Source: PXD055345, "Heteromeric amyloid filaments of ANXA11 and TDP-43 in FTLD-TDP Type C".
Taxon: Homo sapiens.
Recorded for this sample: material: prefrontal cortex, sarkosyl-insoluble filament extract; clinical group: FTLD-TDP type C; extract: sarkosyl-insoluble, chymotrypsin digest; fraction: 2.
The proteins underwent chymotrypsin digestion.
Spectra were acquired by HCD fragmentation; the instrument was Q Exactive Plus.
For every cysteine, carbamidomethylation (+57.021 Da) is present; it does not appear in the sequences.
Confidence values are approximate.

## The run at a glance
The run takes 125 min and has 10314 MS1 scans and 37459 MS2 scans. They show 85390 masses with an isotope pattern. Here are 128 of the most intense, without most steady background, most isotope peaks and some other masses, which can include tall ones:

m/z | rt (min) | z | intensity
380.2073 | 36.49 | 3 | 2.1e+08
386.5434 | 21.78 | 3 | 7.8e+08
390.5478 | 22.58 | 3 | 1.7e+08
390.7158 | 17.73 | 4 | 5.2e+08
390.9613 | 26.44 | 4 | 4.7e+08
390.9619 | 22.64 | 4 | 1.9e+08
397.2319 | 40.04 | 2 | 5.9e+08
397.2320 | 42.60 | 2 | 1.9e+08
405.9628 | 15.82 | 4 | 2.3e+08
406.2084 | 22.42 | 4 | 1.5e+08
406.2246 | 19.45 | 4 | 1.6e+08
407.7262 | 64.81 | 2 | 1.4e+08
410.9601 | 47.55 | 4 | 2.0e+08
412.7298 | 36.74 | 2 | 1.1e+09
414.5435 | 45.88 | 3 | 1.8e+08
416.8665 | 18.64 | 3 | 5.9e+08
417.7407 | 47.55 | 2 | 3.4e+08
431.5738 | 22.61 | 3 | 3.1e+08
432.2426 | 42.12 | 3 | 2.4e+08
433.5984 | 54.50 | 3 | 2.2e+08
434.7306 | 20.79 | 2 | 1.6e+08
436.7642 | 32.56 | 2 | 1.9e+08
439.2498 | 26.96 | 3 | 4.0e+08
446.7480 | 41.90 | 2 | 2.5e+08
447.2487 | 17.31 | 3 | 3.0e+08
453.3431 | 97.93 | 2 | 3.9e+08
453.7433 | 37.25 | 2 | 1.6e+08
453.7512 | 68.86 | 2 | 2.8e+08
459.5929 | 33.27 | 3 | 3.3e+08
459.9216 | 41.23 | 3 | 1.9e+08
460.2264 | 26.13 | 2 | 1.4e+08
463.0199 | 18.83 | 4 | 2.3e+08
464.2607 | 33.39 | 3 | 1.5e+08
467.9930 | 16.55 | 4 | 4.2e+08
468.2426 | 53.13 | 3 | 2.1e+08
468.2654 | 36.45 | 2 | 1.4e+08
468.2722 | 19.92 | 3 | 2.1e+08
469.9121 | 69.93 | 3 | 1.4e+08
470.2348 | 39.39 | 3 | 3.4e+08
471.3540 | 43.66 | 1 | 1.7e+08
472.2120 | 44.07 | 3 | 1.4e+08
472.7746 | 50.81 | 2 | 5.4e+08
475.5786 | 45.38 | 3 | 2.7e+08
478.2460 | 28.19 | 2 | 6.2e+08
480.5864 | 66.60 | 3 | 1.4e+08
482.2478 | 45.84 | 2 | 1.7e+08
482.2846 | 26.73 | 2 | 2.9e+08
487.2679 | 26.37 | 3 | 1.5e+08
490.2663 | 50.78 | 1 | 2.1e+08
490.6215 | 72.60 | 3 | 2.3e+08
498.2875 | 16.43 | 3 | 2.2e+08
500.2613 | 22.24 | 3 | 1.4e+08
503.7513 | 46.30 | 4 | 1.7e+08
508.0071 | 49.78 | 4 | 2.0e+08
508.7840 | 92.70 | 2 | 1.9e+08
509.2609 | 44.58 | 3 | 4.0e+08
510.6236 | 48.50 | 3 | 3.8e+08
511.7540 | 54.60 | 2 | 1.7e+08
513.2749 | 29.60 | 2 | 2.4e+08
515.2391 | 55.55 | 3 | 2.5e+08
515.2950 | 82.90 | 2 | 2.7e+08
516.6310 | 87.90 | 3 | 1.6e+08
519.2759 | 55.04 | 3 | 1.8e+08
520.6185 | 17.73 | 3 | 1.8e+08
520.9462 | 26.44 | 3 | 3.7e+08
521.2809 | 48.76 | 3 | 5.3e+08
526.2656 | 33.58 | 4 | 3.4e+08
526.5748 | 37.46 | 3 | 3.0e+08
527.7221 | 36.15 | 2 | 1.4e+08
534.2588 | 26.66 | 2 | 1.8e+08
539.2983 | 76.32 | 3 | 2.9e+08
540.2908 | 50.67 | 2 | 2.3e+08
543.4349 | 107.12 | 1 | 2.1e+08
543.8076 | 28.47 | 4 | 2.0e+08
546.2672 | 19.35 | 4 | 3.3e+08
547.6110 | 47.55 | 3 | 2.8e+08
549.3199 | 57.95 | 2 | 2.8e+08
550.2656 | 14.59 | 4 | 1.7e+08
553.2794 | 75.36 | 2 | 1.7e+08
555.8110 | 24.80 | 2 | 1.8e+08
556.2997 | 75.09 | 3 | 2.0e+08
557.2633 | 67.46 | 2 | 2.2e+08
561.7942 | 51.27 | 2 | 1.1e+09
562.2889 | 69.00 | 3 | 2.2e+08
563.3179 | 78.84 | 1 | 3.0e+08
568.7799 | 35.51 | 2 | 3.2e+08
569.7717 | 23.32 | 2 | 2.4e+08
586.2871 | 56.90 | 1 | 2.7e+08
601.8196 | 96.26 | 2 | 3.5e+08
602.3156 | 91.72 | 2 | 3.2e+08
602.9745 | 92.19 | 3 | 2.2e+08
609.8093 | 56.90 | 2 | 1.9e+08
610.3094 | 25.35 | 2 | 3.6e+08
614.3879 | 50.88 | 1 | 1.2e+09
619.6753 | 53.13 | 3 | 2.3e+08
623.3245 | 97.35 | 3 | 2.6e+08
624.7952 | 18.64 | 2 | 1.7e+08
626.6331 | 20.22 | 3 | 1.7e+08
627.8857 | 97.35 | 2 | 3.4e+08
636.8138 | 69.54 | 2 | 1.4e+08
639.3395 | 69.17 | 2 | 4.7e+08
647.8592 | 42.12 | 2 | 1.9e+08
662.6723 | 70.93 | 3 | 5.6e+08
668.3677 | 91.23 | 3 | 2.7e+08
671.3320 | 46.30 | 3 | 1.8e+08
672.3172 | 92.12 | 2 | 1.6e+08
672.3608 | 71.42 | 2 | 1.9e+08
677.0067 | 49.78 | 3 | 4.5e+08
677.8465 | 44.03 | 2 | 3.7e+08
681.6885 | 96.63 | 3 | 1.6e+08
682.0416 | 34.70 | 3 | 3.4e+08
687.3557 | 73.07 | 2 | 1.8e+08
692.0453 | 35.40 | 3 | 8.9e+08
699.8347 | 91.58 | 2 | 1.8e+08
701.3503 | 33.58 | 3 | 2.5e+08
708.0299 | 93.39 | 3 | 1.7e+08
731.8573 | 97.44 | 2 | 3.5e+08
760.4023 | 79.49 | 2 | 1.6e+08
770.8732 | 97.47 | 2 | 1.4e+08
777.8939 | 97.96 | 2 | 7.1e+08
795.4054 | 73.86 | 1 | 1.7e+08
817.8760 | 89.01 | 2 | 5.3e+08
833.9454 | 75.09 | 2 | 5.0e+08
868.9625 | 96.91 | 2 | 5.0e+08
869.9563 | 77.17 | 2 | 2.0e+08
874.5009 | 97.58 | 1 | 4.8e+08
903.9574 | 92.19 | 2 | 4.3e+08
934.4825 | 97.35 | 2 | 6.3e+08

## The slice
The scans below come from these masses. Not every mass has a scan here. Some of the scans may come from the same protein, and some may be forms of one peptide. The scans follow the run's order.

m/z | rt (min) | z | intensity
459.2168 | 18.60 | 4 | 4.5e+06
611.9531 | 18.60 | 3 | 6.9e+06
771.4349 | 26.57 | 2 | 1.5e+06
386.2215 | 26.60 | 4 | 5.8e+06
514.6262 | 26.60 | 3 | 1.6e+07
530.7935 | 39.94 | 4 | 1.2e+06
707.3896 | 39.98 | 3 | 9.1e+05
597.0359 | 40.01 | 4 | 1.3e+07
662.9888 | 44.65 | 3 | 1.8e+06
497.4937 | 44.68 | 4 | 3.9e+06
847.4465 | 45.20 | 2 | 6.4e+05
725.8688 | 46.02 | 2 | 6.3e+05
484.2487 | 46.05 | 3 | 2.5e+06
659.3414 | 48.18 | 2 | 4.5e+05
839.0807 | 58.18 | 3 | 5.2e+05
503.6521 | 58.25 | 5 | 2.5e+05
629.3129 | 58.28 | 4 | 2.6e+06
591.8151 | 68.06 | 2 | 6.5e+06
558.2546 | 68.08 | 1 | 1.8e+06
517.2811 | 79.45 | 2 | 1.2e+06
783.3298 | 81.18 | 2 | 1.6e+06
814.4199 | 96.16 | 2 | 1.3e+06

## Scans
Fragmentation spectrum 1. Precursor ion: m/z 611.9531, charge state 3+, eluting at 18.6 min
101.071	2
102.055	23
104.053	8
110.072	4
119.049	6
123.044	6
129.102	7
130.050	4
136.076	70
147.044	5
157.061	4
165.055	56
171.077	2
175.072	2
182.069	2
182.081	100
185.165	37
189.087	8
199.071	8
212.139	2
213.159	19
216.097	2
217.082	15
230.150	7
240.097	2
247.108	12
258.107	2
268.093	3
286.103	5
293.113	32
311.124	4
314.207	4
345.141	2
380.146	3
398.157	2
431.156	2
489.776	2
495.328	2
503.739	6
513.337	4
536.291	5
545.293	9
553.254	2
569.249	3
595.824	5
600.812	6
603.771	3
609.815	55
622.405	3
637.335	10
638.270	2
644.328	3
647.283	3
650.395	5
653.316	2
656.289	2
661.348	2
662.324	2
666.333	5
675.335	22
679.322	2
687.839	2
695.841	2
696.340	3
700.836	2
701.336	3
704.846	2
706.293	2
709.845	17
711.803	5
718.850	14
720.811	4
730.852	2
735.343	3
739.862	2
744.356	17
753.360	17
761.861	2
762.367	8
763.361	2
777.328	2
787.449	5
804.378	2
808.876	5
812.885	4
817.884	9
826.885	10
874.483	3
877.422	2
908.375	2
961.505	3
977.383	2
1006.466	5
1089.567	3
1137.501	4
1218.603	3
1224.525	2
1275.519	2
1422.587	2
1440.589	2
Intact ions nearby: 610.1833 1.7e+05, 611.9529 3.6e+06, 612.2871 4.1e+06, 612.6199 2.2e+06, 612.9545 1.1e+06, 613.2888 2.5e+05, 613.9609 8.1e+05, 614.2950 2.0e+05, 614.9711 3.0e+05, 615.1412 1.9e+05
Peak assignments:
ion	m/z
y1+	182.081
y2+	311.124
y3+	398.157
b2+	213.159
b3+	314.207
b5+	513.337
b6+	650.395
b7+	787.449
b8+	874.483
b10+	1089.567
b10++	545.293
b11+	1218.603
b11++	609.815
b12++	675.335
b13++	718.850
b14++	762.367
b15++	826.885
y2-H2O+	293.113
y3-H2O+	380.146
b5-H2O+	495.328
b10-H2O++	536.291
b11-H2O++	600.812
b12-H2O++	666.333
b13-H2O++	709.845
b14-H2O++	753.360
b15-H2O++	817.884
a2+	185.165
a6+	622.405
internal-SS-H2O	157.061
internal-SS	175.072
internal-SE-CO	189.087
internal-SE-H2O	199.071
internal-TK-H2O	212.139
internal-SQ	216.097
internal-SE	217.082
internal-TK	230.150
internal-QE-H2O	240.097
internal-QE	258.107
internal-SQE	345.141
immonium Q	101.071
immonium E	102.055
immonium M	104.053
immonium H	110.072
immonium Y	136.076
Shortlist:
- LVTKAHHSSQEMSSEY - secure, 99%

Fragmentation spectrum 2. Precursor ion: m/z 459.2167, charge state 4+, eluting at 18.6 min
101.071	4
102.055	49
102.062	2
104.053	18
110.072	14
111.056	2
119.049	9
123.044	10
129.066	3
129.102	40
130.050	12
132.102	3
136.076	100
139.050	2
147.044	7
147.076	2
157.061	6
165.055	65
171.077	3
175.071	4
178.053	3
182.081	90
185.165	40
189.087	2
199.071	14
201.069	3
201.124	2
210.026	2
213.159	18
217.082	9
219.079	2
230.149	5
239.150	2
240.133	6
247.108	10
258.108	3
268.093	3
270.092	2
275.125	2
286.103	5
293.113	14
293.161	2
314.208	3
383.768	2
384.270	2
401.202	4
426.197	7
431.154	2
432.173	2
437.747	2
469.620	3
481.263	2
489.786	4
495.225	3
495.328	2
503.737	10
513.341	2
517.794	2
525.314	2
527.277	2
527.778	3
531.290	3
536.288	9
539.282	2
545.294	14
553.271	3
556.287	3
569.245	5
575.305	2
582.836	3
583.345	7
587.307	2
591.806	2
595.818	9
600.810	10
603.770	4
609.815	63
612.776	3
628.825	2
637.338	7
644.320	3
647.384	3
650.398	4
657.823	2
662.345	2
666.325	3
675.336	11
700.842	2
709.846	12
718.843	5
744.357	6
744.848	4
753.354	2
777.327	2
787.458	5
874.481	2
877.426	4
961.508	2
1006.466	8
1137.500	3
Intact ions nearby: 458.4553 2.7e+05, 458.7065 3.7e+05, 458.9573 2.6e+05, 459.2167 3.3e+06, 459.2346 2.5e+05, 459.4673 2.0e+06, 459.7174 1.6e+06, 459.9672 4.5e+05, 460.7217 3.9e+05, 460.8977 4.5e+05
Same neutral mass as scan 1, in a different charge state and at about the same time. The peaks in common include that scan's b5+, b6+, b7+, b8+, b10++, b11++, b12++ and y1+.
Peak assignments:
ion	m/z
y1+	182.081
b2+	213.159
b3+	314.208
b5+	513.341
b6+	650.398
b7+	787.458
b8+	874.481
b8++	437.747
b9++	481.263
b10++	545.294
b11++	609.815
b12++	675.336
y2-H2O+	293.113
b5-H2O+	495.328
b10-H2O++	536.288
b11-H2O++	600.810
b12-H2O++	666.325
b13-H2O++	709.846
b14-H2O++	753.354
a2+	185.165
internal-SS-CO	147.076
internal-SS-H2O	157.061
internal-SS	175.071
internal-SE-CO	189.087
internal-SE-H2O	199.071
internal-MS-H2O	201.069
internal-VT	201.124
internal-SE	217.082
internal-MS	219.079
internal-TK	230.149
internal-QE	258.108
internal-HH	275.125
internal-SSQE	432.173
immonium Q	101.071
immonium E	102.055
immonium M	104.053
immonium H	110.072
immonium Y	136.076
Shortlist:
- LVTKAHHSSQEMSSEY - secure, 99%

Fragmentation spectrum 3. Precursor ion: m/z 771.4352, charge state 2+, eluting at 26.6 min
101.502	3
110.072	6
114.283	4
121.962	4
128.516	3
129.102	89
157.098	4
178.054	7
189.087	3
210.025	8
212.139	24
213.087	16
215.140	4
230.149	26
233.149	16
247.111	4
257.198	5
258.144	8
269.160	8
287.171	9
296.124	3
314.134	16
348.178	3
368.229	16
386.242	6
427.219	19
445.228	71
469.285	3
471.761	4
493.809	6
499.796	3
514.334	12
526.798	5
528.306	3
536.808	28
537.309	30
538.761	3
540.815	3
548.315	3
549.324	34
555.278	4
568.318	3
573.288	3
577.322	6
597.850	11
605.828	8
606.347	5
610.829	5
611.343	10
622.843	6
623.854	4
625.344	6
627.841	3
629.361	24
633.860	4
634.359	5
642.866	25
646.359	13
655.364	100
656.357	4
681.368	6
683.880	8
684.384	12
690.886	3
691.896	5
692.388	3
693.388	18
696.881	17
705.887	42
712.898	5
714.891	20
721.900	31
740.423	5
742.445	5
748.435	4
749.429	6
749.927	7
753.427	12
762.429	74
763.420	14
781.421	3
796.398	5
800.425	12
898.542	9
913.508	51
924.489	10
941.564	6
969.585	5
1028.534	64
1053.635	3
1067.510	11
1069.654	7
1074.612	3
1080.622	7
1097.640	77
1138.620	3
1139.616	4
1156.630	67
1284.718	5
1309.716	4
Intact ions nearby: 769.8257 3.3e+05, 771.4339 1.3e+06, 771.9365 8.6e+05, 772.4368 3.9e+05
Peak assignments:
ion	m/z
y2+	233.149
y3+	348.178
y4+	445.228
y5+	573.288
y7+	800.425
y8+	913.508
y9+	1028.534
y10+	1156.630
y11+	1284.718
y11++	642.866
y12++	693.388
y13++	721.900
b2+	157.098
b3+	258.144
b4+	386.242
b5+	514.334
b6+	629.361
b7+	742.445
b8+	898.542
b9+	969.585
b10+	1097.640
b10++	549.324
b11++	597.850
b12+	1309.716
b12++	655.364
b13++	705.887
y2-H2O+	215.140
y4-H2O+	427.219
y5-H2O+	555.278
y10-H2O+	1138.620
y11-H2O++	633.860
y11-NH3++	634.359
y12-H2O++	684.384
y13-H2O++	712.898
b4-H2O+	368.229
b10-NH3+	1080.622
b10-NH3++	540.815
b12-H2O++	646.359
b13-H2O++	696.881
a2+	129.102
a3+	230.149
parent-H2O++	762.429
internal-PD	213.087
internal-KK	257.198
internal-GTK-H2O	269.160
internal-GTK	287.171
internal-PDT-H2O	296.124
internal-PDT	314.134
internal-LRAQ	469.285
y10-H2O+ isotope	1139.616
Shortlist:
- VGTKKDLRAQPDTL - secure, 99%

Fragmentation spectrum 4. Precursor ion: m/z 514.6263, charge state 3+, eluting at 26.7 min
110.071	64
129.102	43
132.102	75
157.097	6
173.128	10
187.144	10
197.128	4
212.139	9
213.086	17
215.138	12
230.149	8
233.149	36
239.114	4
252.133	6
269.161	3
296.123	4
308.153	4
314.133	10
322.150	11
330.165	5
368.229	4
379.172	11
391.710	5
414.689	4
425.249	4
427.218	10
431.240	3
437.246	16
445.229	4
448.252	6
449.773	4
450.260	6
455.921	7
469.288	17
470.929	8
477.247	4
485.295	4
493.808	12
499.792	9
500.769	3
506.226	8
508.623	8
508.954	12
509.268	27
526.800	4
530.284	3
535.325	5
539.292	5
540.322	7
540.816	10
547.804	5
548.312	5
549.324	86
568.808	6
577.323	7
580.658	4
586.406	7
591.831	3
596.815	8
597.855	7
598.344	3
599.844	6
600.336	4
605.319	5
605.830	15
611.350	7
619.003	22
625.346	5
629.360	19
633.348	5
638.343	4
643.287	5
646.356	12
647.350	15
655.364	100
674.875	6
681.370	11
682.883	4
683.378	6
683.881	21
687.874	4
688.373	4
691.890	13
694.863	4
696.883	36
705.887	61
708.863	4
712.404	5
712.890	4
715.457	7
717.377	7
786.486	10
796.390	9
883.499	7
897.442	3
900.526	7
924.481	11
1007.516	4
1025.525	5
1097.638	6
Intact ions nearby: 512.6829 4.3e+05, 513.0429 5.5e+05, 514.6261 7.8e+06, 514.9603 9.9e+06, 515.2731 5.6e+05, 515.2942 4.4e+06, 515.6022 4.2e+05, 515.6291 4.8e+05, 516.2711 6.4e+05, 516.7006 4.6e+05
The same neutral mass as scan 3, in a different charge state and at about the same time. The peaks in common include scan 3's b6+, b10+, b10++, b11++, b12++, b13++, y2+ and y4+.
Peak assignments:
ion	m/z
y1+	132.102
y2+	233.149
y4+	445.229
b2+	157.097
b6+	629.360
b8++	449.773
b9++	485.295
b10+	1097.638
b10++	549.324
b11++	597.855
b12++	655.364
b13++	705.887
y2-H2O+	215.138
y3-H2O+	330.165
y4-H2O+	427.218
y7-H2O++	391.710
y8-H2O++	448.252
y13-H2O++	712.890
b4-H2O+	368.229
b6-H2O+	611.350
b10-H2O++	540.322
b10-NH3++	540.816
b12-H2O++	646.356
b13-H2O++	696.883
a2+	129.102
a3+	230.149
parent-H2O+++	508.623
parent-NH3+++	508.954
internal-PD	213.086
internal-PDT-H2O	296.123
internal-PDT	314.133
internal-LRAQ	469.288
Shortlist:
- VGTKKDLRAQPDTL - secure, 99%

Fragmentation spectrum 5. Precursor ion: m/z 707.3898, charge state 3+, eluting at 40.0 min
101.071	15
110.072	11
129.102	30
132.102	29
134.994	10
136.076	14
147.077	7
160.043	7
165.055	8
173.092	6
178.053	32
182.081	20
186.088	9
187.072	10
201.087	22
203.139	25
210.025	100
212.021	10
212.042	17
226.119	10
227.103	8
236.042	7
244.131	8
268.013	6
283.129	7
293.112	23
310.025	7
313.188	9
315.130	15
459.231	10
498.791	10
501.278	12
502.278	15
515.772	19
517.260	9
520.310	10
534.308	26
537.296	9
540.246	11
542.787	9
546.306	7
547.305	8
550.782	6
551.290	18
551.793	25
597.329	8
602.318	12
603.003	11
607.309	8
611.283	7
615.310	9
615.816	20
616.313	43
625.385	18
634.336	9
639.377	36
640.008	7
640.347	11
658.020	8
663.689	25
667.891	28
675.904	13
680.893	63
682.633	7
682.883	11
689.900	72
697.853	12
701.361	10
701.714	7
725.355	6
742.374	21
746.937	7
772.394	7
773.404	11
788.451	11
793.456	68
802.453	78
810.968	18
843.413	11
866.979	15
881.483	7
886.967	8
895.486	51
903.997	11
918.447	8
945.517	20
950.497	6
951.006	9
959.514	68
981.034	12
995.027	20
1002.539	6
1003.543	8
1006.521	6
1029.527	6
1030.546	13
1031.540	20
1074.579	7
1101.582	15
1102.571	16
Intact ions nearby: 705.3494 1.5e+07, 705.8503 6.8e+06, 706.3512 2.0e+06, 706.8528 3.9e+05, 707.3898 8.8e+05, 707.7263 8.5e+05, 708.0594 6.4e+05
Peak assignments:
ion	m/z
y1+	132.102
y2+	203.139
y5+	517.260
y7+	742.374
y8+	843.413
b8++	498.791
b9++	534.308
b11++	639.377
b12++	689.900
b14++	802.453
b15++	866.979
b16++	895.486
b17++	959.514
b18++	995.027
y3-H2O+	313.188
y7-NH3+	725.355
b12-H2O++	680.893
b14-H2O++	793.456
b16-NH3++	886.967
b17-H2O++	950.497
b17-NH3++	951.006
parent-NH3+++	701.714
internal-EQG	315.130
immonium Q	101.071
Shortlist:
- RRLKEQGQAPITPQQ(+0.98)GQAL - secure, 98%

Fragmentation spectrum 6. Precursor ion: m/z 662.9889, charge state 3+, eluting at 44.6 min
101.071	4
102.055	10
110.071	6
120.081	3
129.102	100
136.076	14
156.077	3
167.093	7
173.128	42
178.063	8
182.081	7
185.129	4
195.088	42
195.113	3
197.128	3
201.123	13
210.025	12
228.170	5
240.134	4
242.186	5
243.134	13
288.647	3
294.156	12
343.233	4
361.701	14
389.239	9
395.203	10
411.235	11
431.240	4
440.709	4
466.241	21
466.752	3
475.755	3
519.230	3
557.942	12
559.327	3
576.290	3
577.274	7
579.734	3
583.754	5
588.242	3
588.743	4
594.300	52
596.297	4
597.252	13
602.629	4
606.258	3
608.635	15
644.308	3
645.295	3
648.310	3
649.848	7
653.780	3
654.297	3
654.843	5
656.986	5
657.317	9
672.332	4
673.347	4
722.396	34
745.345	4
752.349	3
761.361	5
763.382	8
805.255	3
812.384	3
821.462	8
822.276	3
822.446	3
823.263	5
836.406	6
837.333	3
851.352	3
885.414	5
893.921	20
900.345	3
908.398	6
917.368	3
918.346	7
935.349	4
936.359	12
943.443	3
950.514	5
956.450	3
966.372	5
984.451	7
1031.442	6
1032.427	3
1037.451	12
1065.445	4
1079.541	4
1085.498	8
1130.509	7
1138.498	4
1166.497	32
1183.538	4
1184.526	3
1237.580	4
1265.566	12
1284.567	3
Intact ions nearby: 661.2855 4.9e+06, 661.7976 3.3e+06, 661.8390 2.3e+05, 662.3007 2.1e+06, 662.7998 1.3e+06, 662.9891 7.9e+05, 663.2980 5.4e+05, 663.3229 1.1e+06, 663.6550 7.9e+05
Peak assignments:
ion	m/z
y1+	182.081
y3+	395.203
y4+	466.241
y5+	594.300
y6+	722.396
y6++	361.701
y7+	821.462
y7++	411.235
y8+	950.514
y8++	475.755
y9+	1079.541
y11++	672.332
y14++	836.406
y14+++	557.942
y15++	893.921
b2+	201.123
b7+	745.345
b9+	1037.451
b9++	519.230
b10+	1166.497
b10++	583.754
b11+	1265.566
b13++	761.361
y5-NH3+	577.274
y8-H2O++	466.752
y15-NH3++	885.414
b13-H2O++	752.349
a2+	173.128
a10+	1138.498
parent-H2O+++	656.986
parent-NH3+++	657.317
internal-VK	228.170
immonium Q	101.071
immonium E	102.055
immonium Y	136.076
Shortlist:
- TVDGRDTYEEVKQAGRY - secure, 99%

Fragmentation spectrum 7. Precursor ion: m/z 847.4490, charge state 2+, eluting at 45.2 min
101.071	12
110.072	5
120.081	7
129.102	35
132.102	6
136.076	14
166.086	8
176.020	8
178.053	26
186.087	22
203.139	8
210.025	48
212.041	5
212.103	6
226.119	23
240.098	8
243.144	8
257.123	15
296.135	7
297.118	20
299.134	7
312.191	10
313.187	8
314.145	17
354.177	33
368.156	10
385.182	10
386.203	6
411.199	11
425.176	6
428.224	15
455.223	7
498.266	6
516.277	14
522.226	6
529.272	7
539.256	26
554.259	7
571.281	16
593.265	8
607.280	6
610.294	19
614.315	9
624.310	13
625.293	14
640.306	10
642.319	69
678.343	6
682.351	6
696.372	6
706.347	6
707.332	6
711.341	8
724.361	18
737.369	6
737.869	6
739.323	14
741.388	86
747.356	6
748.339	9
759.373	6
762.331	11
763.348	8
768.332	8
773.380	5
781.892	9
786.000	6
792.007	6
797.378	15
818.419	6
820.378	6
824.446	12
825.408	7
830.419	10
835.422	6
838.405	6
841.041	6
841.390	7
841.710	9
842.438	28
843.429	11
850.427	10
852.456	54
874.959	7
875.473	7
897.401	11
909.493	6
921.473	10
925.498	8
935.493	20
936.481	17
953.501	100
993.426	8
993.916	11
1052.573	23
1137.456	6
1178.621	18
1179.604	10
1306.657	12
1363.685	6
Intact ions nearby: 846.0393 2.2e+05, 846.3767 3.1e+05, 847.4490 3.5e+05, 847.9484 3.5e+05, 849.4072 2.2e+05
Against scan 5, the neutral mass is about 426.26 Da lighter. The peaks in common include that scan's y1+ and y2+. Moved by the same mass, divided by the ion's charge: scan 5's b16++ to 682.351 (b13++ here), b18++ to 781.892 (b15++ here).
Peak assignments:
ion	m/z
y1+	132.102
y2+	203.139
y5+	516.277
y7+	741.388
y8+	842.438
y10+	1052.573
b3+	386.203
b5+	571.281
b6+	642.319
b8+	852.456
b9+	953.501
b11+	1178.621
b13+	1363.685
b13++	682.351
b15++	781.892
y3-H2O+	313.187
y7-NH3+	724.361
y8-NH3+	825.408
b5-NH3+	554.259
b6-H2O+	624.310
b6-NH3+	625.293
b8-NH3+	835.422
b9-H2O+	935.493
b9-NH3+	936.481
b14-H2O++	737.369
b14-NH3++	737.869
b15-NH3++	773.380
internal-QG	186.087
internal-PQ	226.119
internal-QQ	257.123
internal-PIT	312.191
internal-QGQ	314.145
internal-PQQ	354.177
internal-QGQA	385.182
internal-PQQG	411.199
internal-TPQQ	455.223
internal-PQQGQ	539.256
internal-PQQGQA	610.294
immonium Q	101.071
Shortlist:
- KEQGQAPITPQQGQAL - secure, 99%

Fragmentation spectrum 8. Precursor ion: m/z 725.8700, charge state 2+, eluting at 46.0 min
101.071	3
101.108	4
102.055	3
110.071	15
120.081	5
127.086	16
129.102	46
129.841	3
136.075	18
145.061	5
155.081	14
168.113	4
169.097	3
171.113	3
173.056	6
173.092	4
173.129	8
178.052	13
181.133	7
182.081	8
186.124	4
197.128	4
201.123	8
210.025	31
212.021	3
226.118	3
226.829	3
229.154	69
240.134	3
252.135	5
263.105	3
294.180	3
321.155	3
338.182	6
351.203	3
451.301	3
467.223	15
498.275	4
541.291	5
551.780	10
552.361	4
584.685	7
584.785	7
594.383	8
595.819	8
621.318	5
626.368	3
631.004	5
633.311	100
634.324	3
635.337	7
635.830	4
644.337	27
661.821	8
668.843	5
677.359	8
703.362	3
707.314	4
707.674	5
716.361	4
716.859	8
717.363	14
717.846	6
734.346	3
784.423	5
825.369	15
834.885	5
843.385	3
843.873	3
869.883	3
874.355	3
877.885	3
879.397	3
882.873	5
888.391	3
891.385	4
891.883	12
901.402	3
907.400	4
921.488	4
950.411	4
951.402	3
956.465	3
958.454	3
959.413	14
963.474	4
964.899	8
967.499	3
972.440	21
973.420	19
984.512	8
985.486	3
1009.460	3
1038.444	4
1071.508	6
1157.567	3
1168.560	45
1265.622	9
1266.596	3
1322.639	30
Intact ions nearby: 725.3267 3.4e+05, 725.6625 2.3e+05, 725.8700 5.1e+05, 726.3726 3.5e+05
Peak assignments:
ion	m/z
y1+	182.081
y2+	338.182
y3+	467.223
y6+	825.369
y7+	972.440
y8+	1071.508
y9+	1168.560
y9++	584.785
y10+	1265.622
y10++	633.311
y11+	1322.639
y11++	661.821
b2+	186.124
b6+	626.368
b9+	984.512
b11++	635.337
y2-NH3+	321.155
b2-H2O+	168.113
b2-NH3+	169.097
a1+	101.108
parent-H2O++	716.859
parent-NH3++	717.363
internal-GPP	252.135
internal-PPV	294.180
internal-GPPV	351.203
immonium Q	101.071
immonium E	102.055
immonium F	120.081
immonium Y	136.075
Shortlist:
- KGPPVFTQEERY - secure, 99%

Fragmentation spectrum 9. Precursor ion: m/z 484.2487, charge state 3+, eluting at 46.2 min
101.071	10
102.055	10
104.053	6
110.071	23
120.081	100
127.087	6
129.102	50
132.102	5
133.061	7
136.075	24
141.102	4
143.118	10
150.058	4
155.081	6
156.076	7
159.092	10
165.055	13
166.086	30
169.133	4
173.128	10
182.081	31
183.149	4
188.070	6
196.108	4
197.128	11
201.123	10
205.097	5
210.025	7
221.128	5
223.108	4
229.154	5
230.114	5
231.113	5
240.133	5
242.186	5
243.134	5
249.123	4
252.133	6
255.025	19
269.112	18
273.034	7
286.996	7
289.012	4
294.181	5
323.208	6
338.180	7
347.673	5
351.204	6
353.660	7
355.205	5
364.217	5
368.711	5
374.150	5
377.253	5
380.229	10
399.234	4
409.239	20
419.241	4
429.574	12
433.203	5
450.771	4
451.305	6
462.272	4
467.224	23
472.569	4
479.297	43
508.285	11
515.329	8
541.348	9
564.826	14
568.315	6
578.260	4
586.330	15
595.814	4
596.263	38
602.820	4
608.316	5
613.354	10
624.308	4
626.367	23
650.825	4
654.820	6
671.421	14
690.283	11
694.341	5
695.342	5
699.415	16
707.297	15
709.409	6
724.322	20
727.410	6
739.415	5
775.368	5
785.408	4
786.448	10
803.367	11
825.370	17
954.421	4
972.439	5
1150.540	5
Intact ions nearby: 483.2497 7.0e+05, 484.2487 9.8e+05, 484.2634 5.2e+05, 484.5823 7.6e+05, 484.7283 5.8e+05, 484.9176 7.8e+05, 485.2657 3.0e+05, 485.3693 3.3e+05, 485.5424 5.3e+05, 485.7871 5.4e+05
Same neutral mass as scan 8, in a different charge state and at about the same time. Recurring here: scan 8's b6+, y1+, y2+, y3+, y6+ and y7+.
Peak assignments:
ion	m/z
y1+	182.081
y2+	338.180
y3+	467.224
y4+	596.263
y5+	724.322
y6+	825.370
y7+	972.439
b4+	380.229
b5+	479.297
b6+	626.367
b7+	727.410
y4-H2O+	578.260
y5-NH3+	707.297
y5-H2O++	353.660
y7-H2O+	954.421
y9-H2O+	1150.540
y10-H2O++	624.308
b5-NH3+	462.272
b7-H2O+	709.409
b7-H2O++	355.205
b8-H2O++	419.241
a5+	451.305
a7+	699.415
internal-GPP	252.133
internal-PPV	294.181
internal-GPPV	351.204
immonium Q	101.071
immonium E	102.055
immonium F	120.081
immonium Y	136.075
Shortlist:
- KGPPVFTQEERY - secure, 99%

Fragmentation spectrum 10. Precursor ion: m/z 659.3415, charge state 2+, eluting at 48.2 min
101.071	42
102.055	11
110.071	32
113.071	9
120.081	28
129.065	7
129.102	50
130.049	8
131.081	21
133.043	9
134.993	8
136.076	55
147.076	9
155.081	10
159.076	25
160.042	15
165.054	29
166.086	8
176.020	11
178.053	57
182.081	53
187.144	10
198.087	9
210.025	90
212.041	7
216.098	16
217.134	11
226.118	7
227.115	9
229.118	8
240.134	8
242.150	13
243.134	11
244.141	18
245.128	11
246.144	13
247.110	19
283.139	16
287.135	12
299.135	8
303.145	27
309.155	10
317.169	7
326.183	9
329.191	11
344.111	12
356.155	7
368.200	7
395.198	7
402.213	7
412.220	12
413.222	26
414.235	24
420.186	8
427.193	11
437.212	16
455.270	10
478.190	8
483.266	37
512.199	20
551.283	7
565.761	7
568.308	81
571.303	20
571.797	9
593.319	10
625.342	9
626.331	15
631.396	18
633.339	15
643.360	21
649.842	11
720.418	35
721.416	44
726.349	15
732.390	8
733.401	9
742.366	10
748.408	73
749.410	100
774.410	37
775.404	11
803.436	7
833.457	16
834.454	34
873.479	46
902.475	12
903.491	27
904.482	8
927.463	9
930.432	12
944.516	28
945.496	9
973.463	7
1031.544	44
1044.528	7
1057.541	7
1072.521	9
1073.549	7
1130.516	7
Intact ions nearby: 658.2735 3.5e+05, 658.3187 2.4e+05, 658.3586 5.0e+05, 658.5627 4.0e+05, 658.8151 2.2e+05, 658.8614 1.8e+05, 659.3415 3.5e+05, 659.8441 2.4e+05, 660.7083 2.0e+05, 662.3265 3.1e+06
Peak assignments:
ion	m/z
y2+	246.144
y7+	774.410
y8+	873.479
y9+	944.516
y10+	1031.544
b2+	159.076
b3+	287.135
b10+	973.463
y2-NH3+	229.118
y11-H2O++	571.303
y11-NH3++	571.797
b4-H2O+	356.155
b5-H2O+	427.193
a2+	131.081
immonium Q	101.071
Shortlist:
- SAQSAVDGRTVNL - secure, 99%

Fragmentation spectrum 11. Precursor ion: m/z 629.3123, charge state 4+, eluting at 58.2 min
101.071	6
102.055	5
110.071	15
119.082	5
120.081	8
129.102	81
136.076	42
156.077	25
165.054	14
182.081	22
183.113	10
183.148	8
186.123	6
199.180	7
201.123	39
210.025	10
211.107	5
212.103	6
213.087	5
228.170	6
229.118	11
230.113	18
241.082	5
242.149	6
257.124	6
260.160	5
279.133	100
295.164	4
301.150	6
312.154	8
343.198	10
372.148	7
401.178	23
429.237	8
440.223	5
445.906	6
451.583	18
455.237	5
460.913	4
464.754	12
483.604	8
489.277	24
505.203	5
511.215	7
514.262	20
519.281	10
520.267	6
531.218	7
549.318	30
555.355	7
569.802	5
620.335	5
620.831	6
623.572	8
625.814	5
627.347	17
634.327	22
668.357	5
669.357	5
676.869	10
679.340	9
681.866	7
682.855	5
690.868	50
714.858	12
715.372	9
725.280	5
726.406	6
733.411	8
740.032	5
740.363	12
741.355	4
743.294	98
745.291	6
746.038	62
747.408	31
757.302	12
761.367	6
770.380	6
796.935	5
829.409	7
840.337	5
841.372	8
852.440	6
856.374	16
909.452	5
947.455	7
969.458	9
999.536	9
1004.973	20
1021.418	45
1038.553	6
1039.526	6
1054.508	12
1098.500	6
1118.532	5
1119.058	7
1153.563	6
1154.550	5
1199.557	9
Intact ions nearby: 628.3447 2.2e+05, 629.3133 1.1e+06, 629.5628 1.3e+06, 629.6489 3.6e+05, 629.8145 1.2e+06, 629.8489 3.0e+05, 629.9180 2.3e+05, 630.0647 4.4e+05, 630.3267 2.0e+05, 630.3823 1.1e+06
Peak assignments:
ion	m/z
y1+	182.081
y2+	279.133
y9+	1021.418
y9++	511.215
b2+	228.170
b3+	343.198
b5+	555.355
b6+	715.372
b7+	852.440
b8+	909.452
b8++	455.237
b9++	519.281
b10++	569.802
b11++	634.327
b12++	690.868
b12+++	460.913
b13++	747.408
b20+++	746.038
b11-NH3++	625.814
b12-H2O++	681.866
immonium E	102.055
immonium H	110.071
immonium Y	136.076
Shortlist:
- KVDLVCHGKTEIIPDRDGSDPY - secure, 99%

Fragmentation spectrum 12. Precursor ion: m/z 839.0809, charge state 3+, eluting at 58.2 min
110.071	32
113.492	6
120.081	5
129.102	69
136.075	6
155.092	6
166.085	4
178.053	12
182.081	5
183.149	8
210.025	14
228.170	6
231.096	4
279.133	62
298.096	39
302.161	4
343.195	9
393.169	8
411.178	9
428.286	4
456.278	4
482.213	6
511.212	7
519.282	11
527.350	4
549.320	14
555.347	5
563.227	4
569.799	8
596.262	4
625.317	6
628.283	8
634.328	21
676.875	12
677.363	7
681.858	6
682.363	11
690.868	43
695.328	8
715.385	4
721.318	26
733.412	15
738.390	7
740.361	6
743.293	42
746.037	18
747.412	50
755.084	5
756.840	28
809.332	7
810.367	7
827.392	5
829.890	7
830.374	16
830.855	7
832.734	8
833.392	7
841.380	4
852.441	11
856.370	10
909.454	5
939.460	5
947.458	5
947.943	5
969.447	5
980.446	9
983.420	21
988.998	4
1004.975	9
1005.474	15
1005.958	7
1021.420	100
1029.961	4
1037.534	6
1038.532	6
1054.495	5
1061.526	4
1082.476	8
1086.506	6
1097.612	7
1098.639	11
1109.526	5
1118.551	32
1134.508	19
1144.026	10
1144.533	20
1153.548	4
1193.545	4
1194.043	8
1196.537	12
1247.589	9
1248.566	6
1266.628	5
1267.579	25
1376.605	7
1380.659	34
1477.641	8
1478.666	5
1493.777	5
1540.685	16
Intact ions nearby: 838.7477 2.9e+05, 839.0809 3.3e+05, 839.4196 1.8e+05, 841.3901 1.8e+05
Peak assignments:
ion	m/z
y1+	182.081
y2+	279.133
y7+	809.332
y9+	1021.420
y9++	511.212
y10+	1134.508
y11+	1247.589
y12+	1376.605
y17++	980.446
y18++	1029.961
y19++	1086.506
y20++	1144.026
b2+	228.170
b3+	343.195
b4+	456.278
b5+	555.347
b6+	715.385
b7+	852.441
b8+	909.454
b9++	519.282
b10++	569.799
b11++	634.328
b12++	690.868
b13++	747.412
b17++	988.998
b20++	1118.551
b11-H2O++	625.317
b12-H2O++	681.858
b12-NH3++	682.363
a4+	428.286
a5+	527.350
parent-H2O+++	832.734
internal-TE	231.096
internal-CH	298.096
immonium H	110.071
immonium Y	136.075
y20++ isotope	1144.533
Shortlist:
- KVDLVCHGKTEIIPDRDGSDPY picked at isotope +1 - secure, 99%

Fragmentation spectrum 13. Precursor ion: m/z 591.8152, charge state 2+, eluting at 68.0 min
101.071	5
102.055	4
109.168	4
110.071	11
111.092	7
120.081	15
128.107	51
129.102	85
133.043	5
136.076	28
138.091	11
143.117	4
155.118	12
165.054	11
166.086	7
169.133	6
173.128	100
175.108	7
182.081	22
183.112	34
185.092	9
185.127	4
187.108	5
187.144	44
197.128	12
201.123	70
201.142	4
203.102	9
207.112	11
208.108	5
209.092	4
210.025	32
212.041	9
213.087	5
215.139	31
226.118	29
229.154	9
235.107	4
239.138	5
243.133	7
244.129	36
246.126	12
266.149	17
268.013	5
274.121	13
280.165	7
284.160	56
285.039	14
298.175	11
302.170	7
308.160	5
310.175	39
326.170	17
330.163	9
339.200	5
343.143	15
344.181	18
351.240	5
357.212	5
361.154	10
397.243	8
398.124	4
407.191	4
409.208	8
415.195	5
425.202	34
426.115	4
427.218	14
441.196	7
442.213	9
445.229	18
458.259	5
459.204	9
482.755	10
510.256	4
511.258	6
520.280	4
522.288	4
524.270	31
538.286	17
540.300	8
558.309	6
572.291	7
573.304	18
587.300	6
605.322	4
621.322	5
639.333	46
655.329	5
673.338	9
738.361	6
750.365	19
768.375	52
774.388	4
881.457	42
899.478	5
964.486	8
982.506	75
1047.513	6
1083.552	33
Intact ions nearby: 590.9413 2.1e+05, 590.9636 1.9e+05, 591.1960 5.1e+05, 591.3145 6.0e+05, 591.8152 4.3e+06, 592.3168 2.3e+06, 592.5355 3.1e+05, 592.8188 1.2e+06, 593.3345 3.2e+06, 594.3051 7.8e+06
Peak assignments:
ion	m/z
y1+	182.081
y2+	310.175
y3+	425.202
y4+	538.286
y5+	639.333
y6+	768.375
y7+	881.457
y8+	982.506
y9+	1083.552
b2+	201.123
b3+	302.170
y3-H2O+	407.191
y4-H2O+	520.280
y5-H2O+	621.322
y6-H2O+	750.365
y8-H2O++	482.755
b2-H2O+	183.112
b3-H2O+	284.160
b4-H2O+	397.243
a2+	173.128
internal-TT-CO	175.108
internal-TT-H2O	185.092
internal-TL-CO	187.144
internal-TL-H2O	197.128
internal-TT	203.102
internal-TL	215.139
internal-LE	243.133
internal-DK	244.129
internal-TLE-H2O	326.170
internal-TLD	330.163
internal-TLE	344.181
internal-LDK	357.212
internal-TTLE	445.229
internal-TLDK	458.259
internal-ETLD	459.204
immonium E	102.055
immonium Y	136.076
Shortlist:
- VTTLETLDKY - secure, 99%

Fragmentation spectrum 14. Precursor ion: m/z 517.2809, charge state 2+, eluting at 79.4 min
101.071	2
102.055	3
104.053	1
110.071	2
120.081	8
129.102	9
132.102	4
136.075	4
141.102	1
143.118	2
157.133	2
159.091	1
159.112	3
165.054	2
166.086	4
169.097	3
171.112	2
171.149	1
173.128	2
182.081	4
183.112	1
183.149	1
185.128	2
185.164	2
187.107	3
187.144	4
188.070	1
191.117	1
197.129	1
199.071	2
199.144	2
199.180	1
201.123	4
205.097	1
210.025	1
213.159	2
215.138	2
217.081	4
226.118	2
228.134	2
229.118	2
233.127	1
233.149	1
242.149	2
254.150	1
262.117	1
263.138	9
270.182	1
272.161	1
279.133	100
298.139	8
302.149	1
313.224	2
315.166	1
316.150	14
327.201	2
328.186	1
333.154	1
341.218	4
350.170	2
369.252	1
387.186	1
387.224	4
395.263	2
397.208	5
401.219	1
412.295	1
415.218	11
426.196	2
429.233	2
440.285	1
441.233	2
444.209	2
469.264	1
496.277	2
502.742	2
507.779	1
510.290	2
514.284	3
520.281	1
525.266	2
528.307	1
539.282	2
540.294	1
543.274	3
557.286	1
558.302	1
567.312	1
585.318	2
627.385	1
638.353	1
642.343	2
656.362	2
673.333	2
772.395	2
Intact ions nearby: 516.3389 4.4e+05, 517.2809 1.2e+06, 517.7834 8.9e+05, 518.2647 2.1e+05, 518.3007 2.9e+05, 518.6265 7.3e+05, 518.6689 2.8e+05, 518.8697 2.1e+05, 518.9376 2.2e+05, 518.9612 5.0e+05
Peak assignments:
ion	m/z
y1+	182.081
y2+	279.133
y3+	350.170
y5+	520.281
b2+	187.107
b3+	316.150
b4+	415.218
b5+	514.284
b2-H2O+	169.097
b3-H2O+	298.139
b4-H2O+	397.208
b5-H2O+	496.277
a2+	159.112
a4+	387.224
internal-IG-CO	143.118
internal-IG	171.112
internal-VV-CO	171.149
internal-VI-CO	185.164
internal-SE-H2O	199.071
internal-VV	199.144
internal-EV-CO	201.123
internal-VI	213.159
internal-SE	217.081
internal-GAP	226.118
internal-EV	229.118
internal-IGA	242.149
internal-VIG	270.182
internal-EVV	328.186
internal-VIGA	341.218
internal-VVIG	369.252
immonium E	102.055
immonium Y	136.075
Shortlist:
- VSEVVIGAPY - secure, 99%

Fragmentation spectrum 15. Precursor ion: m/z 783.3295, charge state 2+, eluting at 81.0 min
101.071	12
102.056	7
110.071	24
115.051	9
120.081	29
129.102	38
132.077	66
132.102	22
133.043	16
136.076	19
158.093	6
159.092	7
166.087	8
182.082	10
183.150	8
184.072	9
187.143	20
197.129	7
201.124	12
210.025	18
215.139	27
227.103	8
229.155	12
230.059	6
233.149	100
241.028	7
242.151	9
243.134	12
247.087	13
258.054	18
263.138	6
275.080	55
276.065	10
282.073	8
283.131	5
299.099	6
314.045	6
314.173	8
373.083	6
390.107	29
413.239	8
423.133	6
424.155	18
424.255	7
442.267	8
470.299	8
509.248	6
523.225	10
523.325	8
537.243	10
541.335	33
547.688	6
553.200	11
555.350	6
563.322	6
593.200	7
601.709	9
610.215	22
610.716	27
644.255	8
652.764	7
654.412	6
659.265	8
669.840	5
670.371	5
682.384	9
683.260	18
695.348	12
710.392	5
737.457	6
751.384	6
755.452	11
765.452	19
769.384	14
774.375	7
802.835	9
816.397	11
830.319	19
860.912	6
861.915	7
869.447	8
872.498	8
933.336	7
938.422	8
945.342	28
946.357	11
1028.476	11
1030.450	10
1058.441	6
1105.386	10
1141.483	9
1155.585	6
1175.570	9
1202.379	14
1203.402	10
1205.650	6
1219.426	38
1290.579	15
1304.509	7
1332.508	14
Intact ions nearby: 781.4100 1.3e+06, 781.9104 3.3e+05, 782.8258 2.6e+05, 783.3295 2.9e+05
Peak assignments:
ion	m/z
y1+	132.102
y2+	233.149
y7+	769.384
y9+	1028.476
y11+	1290.579
b2+	275.080
b3+	390.107
b7+	933.336
b10+	1219.426
b10++	610.215
b11+	1332.508
y2-H2O+	215.139
b2-NH3+	258.054
b3-NH3+	373.083
b10-NH3++	601.709
a2+	247.087
a11+	1304.509
internal-CDF	423.133
internal-HGND	424.155
immonium H	110.071
immonium F	120.081
immonium C(cam)	133.043
b10++ isotope	610.716
Shortlist:
- NCDFCVHGNDITL picked at isotope +1 - secure, 99%

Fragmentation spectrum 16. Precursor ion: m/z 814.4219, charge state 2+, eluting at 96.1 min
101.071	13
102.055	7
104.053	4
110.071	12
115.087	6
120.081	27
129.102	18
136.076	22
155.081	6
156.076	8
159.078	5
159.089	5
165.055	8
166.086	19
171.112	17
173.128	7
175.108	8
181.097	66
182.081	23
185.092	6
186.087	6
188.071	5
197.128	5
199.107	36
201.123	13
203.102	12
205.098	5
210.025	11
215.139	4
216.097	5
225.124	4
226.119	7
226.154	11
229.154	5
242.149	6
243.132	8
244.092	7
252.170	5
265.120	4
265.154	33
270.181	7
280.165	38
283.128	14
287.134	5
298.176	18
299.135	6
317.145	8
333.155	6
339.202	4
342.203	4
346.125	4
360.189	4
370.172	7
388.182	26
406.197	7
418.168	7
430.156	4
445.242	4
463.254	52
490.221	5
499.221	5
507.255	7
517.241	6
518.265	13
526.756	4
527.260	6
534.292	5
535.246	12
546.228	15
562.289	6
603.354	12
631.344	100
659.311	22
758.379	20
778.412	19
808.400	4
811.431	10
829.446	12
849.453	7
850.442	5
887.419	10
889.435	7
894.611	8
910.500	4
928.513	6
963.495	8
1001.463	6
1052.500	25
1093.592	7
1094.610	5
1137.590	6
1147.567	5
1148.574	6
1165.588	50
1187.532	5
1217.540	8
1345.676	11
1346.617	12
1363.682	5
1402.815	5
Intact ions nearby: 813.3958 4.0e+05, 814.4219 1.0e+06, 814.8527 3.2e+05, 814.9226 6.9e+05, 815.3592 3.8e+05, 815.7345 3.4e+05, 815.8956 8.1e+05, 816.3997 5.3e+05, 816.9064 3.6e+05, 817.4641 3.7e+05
Peak assignments:
ion	m/z
y1+	166.086
y2+	265.154
y4+	463.254
y9+	1093.592
b2+	203.102
b3+	317.145
b4+	388.182
b5+	535.246
b8+	889.435
b9+	1052.500
b9++	526.756
b10+	1165.588
b12+	1363.682
y4-H2O+	445.242
y7-H2O+	850.442
b2-H2O+	185.092
b3-H2O+	299.135
b4-H2O+	370.172
b5-H2O+	517.241
b10-H2O+	1147.567
b10-NH3+	1148.574
b12-H2O+	1345.676
a2+	175.108
a4+	360.189
a5+	507.255
a10+	1137.590
internal-PTV-H2O	280.165
internal-TNA	287.134
internal-PTV	298.176
internal-NAF	333.155
internal-EYI	406.197
internal-KEYI	534.292
internal-PKEYI	631.344
immonium E	102.055
immonium F	120.081
immonium Y	136.076
Shortlist:
- TTNAFPKEYIPTVF - secure, 99%

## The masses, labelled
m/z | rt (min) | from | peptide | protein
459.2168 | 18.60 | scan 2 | LVTKAHHSSQEMSSEY | PCYT2
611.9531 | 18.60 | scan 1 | LVTKAHHSSQEMSSEY | PCYT2
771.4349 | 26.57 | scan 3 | VGTKKDLRAQPDTL | RHOG
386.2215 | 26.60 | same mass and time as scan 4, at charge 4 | VGTKKDLRAQPDTL | RHOG
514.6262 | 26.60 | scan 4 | VGTKKDLRAQPDTL | RHOG
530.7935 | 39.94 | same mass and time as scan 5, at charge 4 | RRLKEQGQAPITPQQ(+0.98)GQAL | RHOG
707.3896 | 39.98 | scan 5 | RRLKEQGQAPITPQQ(+0.98)GQAL | RHOG
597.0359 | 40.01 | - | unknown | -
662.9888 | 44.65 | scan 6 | TVDGRDTYEEVKQAGRY | PCYT2
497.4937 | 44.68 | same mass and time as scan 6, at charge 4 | TVDGRDTYEEVKQAGRY | PCYT2
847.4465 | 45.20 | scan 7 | KEQGQAPITPQQGQAL | RHOG
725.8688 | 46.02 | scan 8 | KGPPVFTQEERY | PCYT2
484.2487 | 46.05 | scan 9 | KGPPVFTQEERY | PCYT2
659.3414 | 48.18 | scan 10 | SAQSAVDGRTVNL | RHOG
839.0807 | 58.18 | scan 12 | KVDLVCHGKTEIIPDRDGSDPY picked at isotope +1 | PCYT2
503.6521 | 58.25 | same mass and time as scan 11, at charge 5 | KVDLVCHGKTEIIPDRDGSDPY | PCYT2
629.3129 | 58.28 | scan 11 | KVDLVCHGKTEIIPDRDGSDPY | PCYT2
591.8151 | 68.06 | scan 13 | VTTLETLDKY | PCYT2
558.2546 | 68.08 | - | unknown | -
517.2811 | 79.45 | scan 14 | VSEVVIGAPY | PCYT2
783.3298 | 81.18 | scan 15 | NCDFCVHGNDITL picked at isotope +1 | PCYT2
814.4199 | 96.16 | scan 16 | TTNAFPKEYIPTVF | RHOG

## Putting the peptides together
- Scans 1, 2, 6, 8, 9, 11, 12, 13, 14 and 15: 7 peptides of Ethanolamine-phosphate cytidylyltransferase (PCYT2, Q99447). These scans cover residues 66-77, 96-135, 155-170, 281-290 and 301-322 of its 389 residues.
- Scans 3, 4, 5, 7, 10 and 16: 5 peptides of Rho-related GTP-binding protein RhoG (RHOG, P84095). These scans cover residues 24-37, 41-53 and 113-145 of its 191 residues.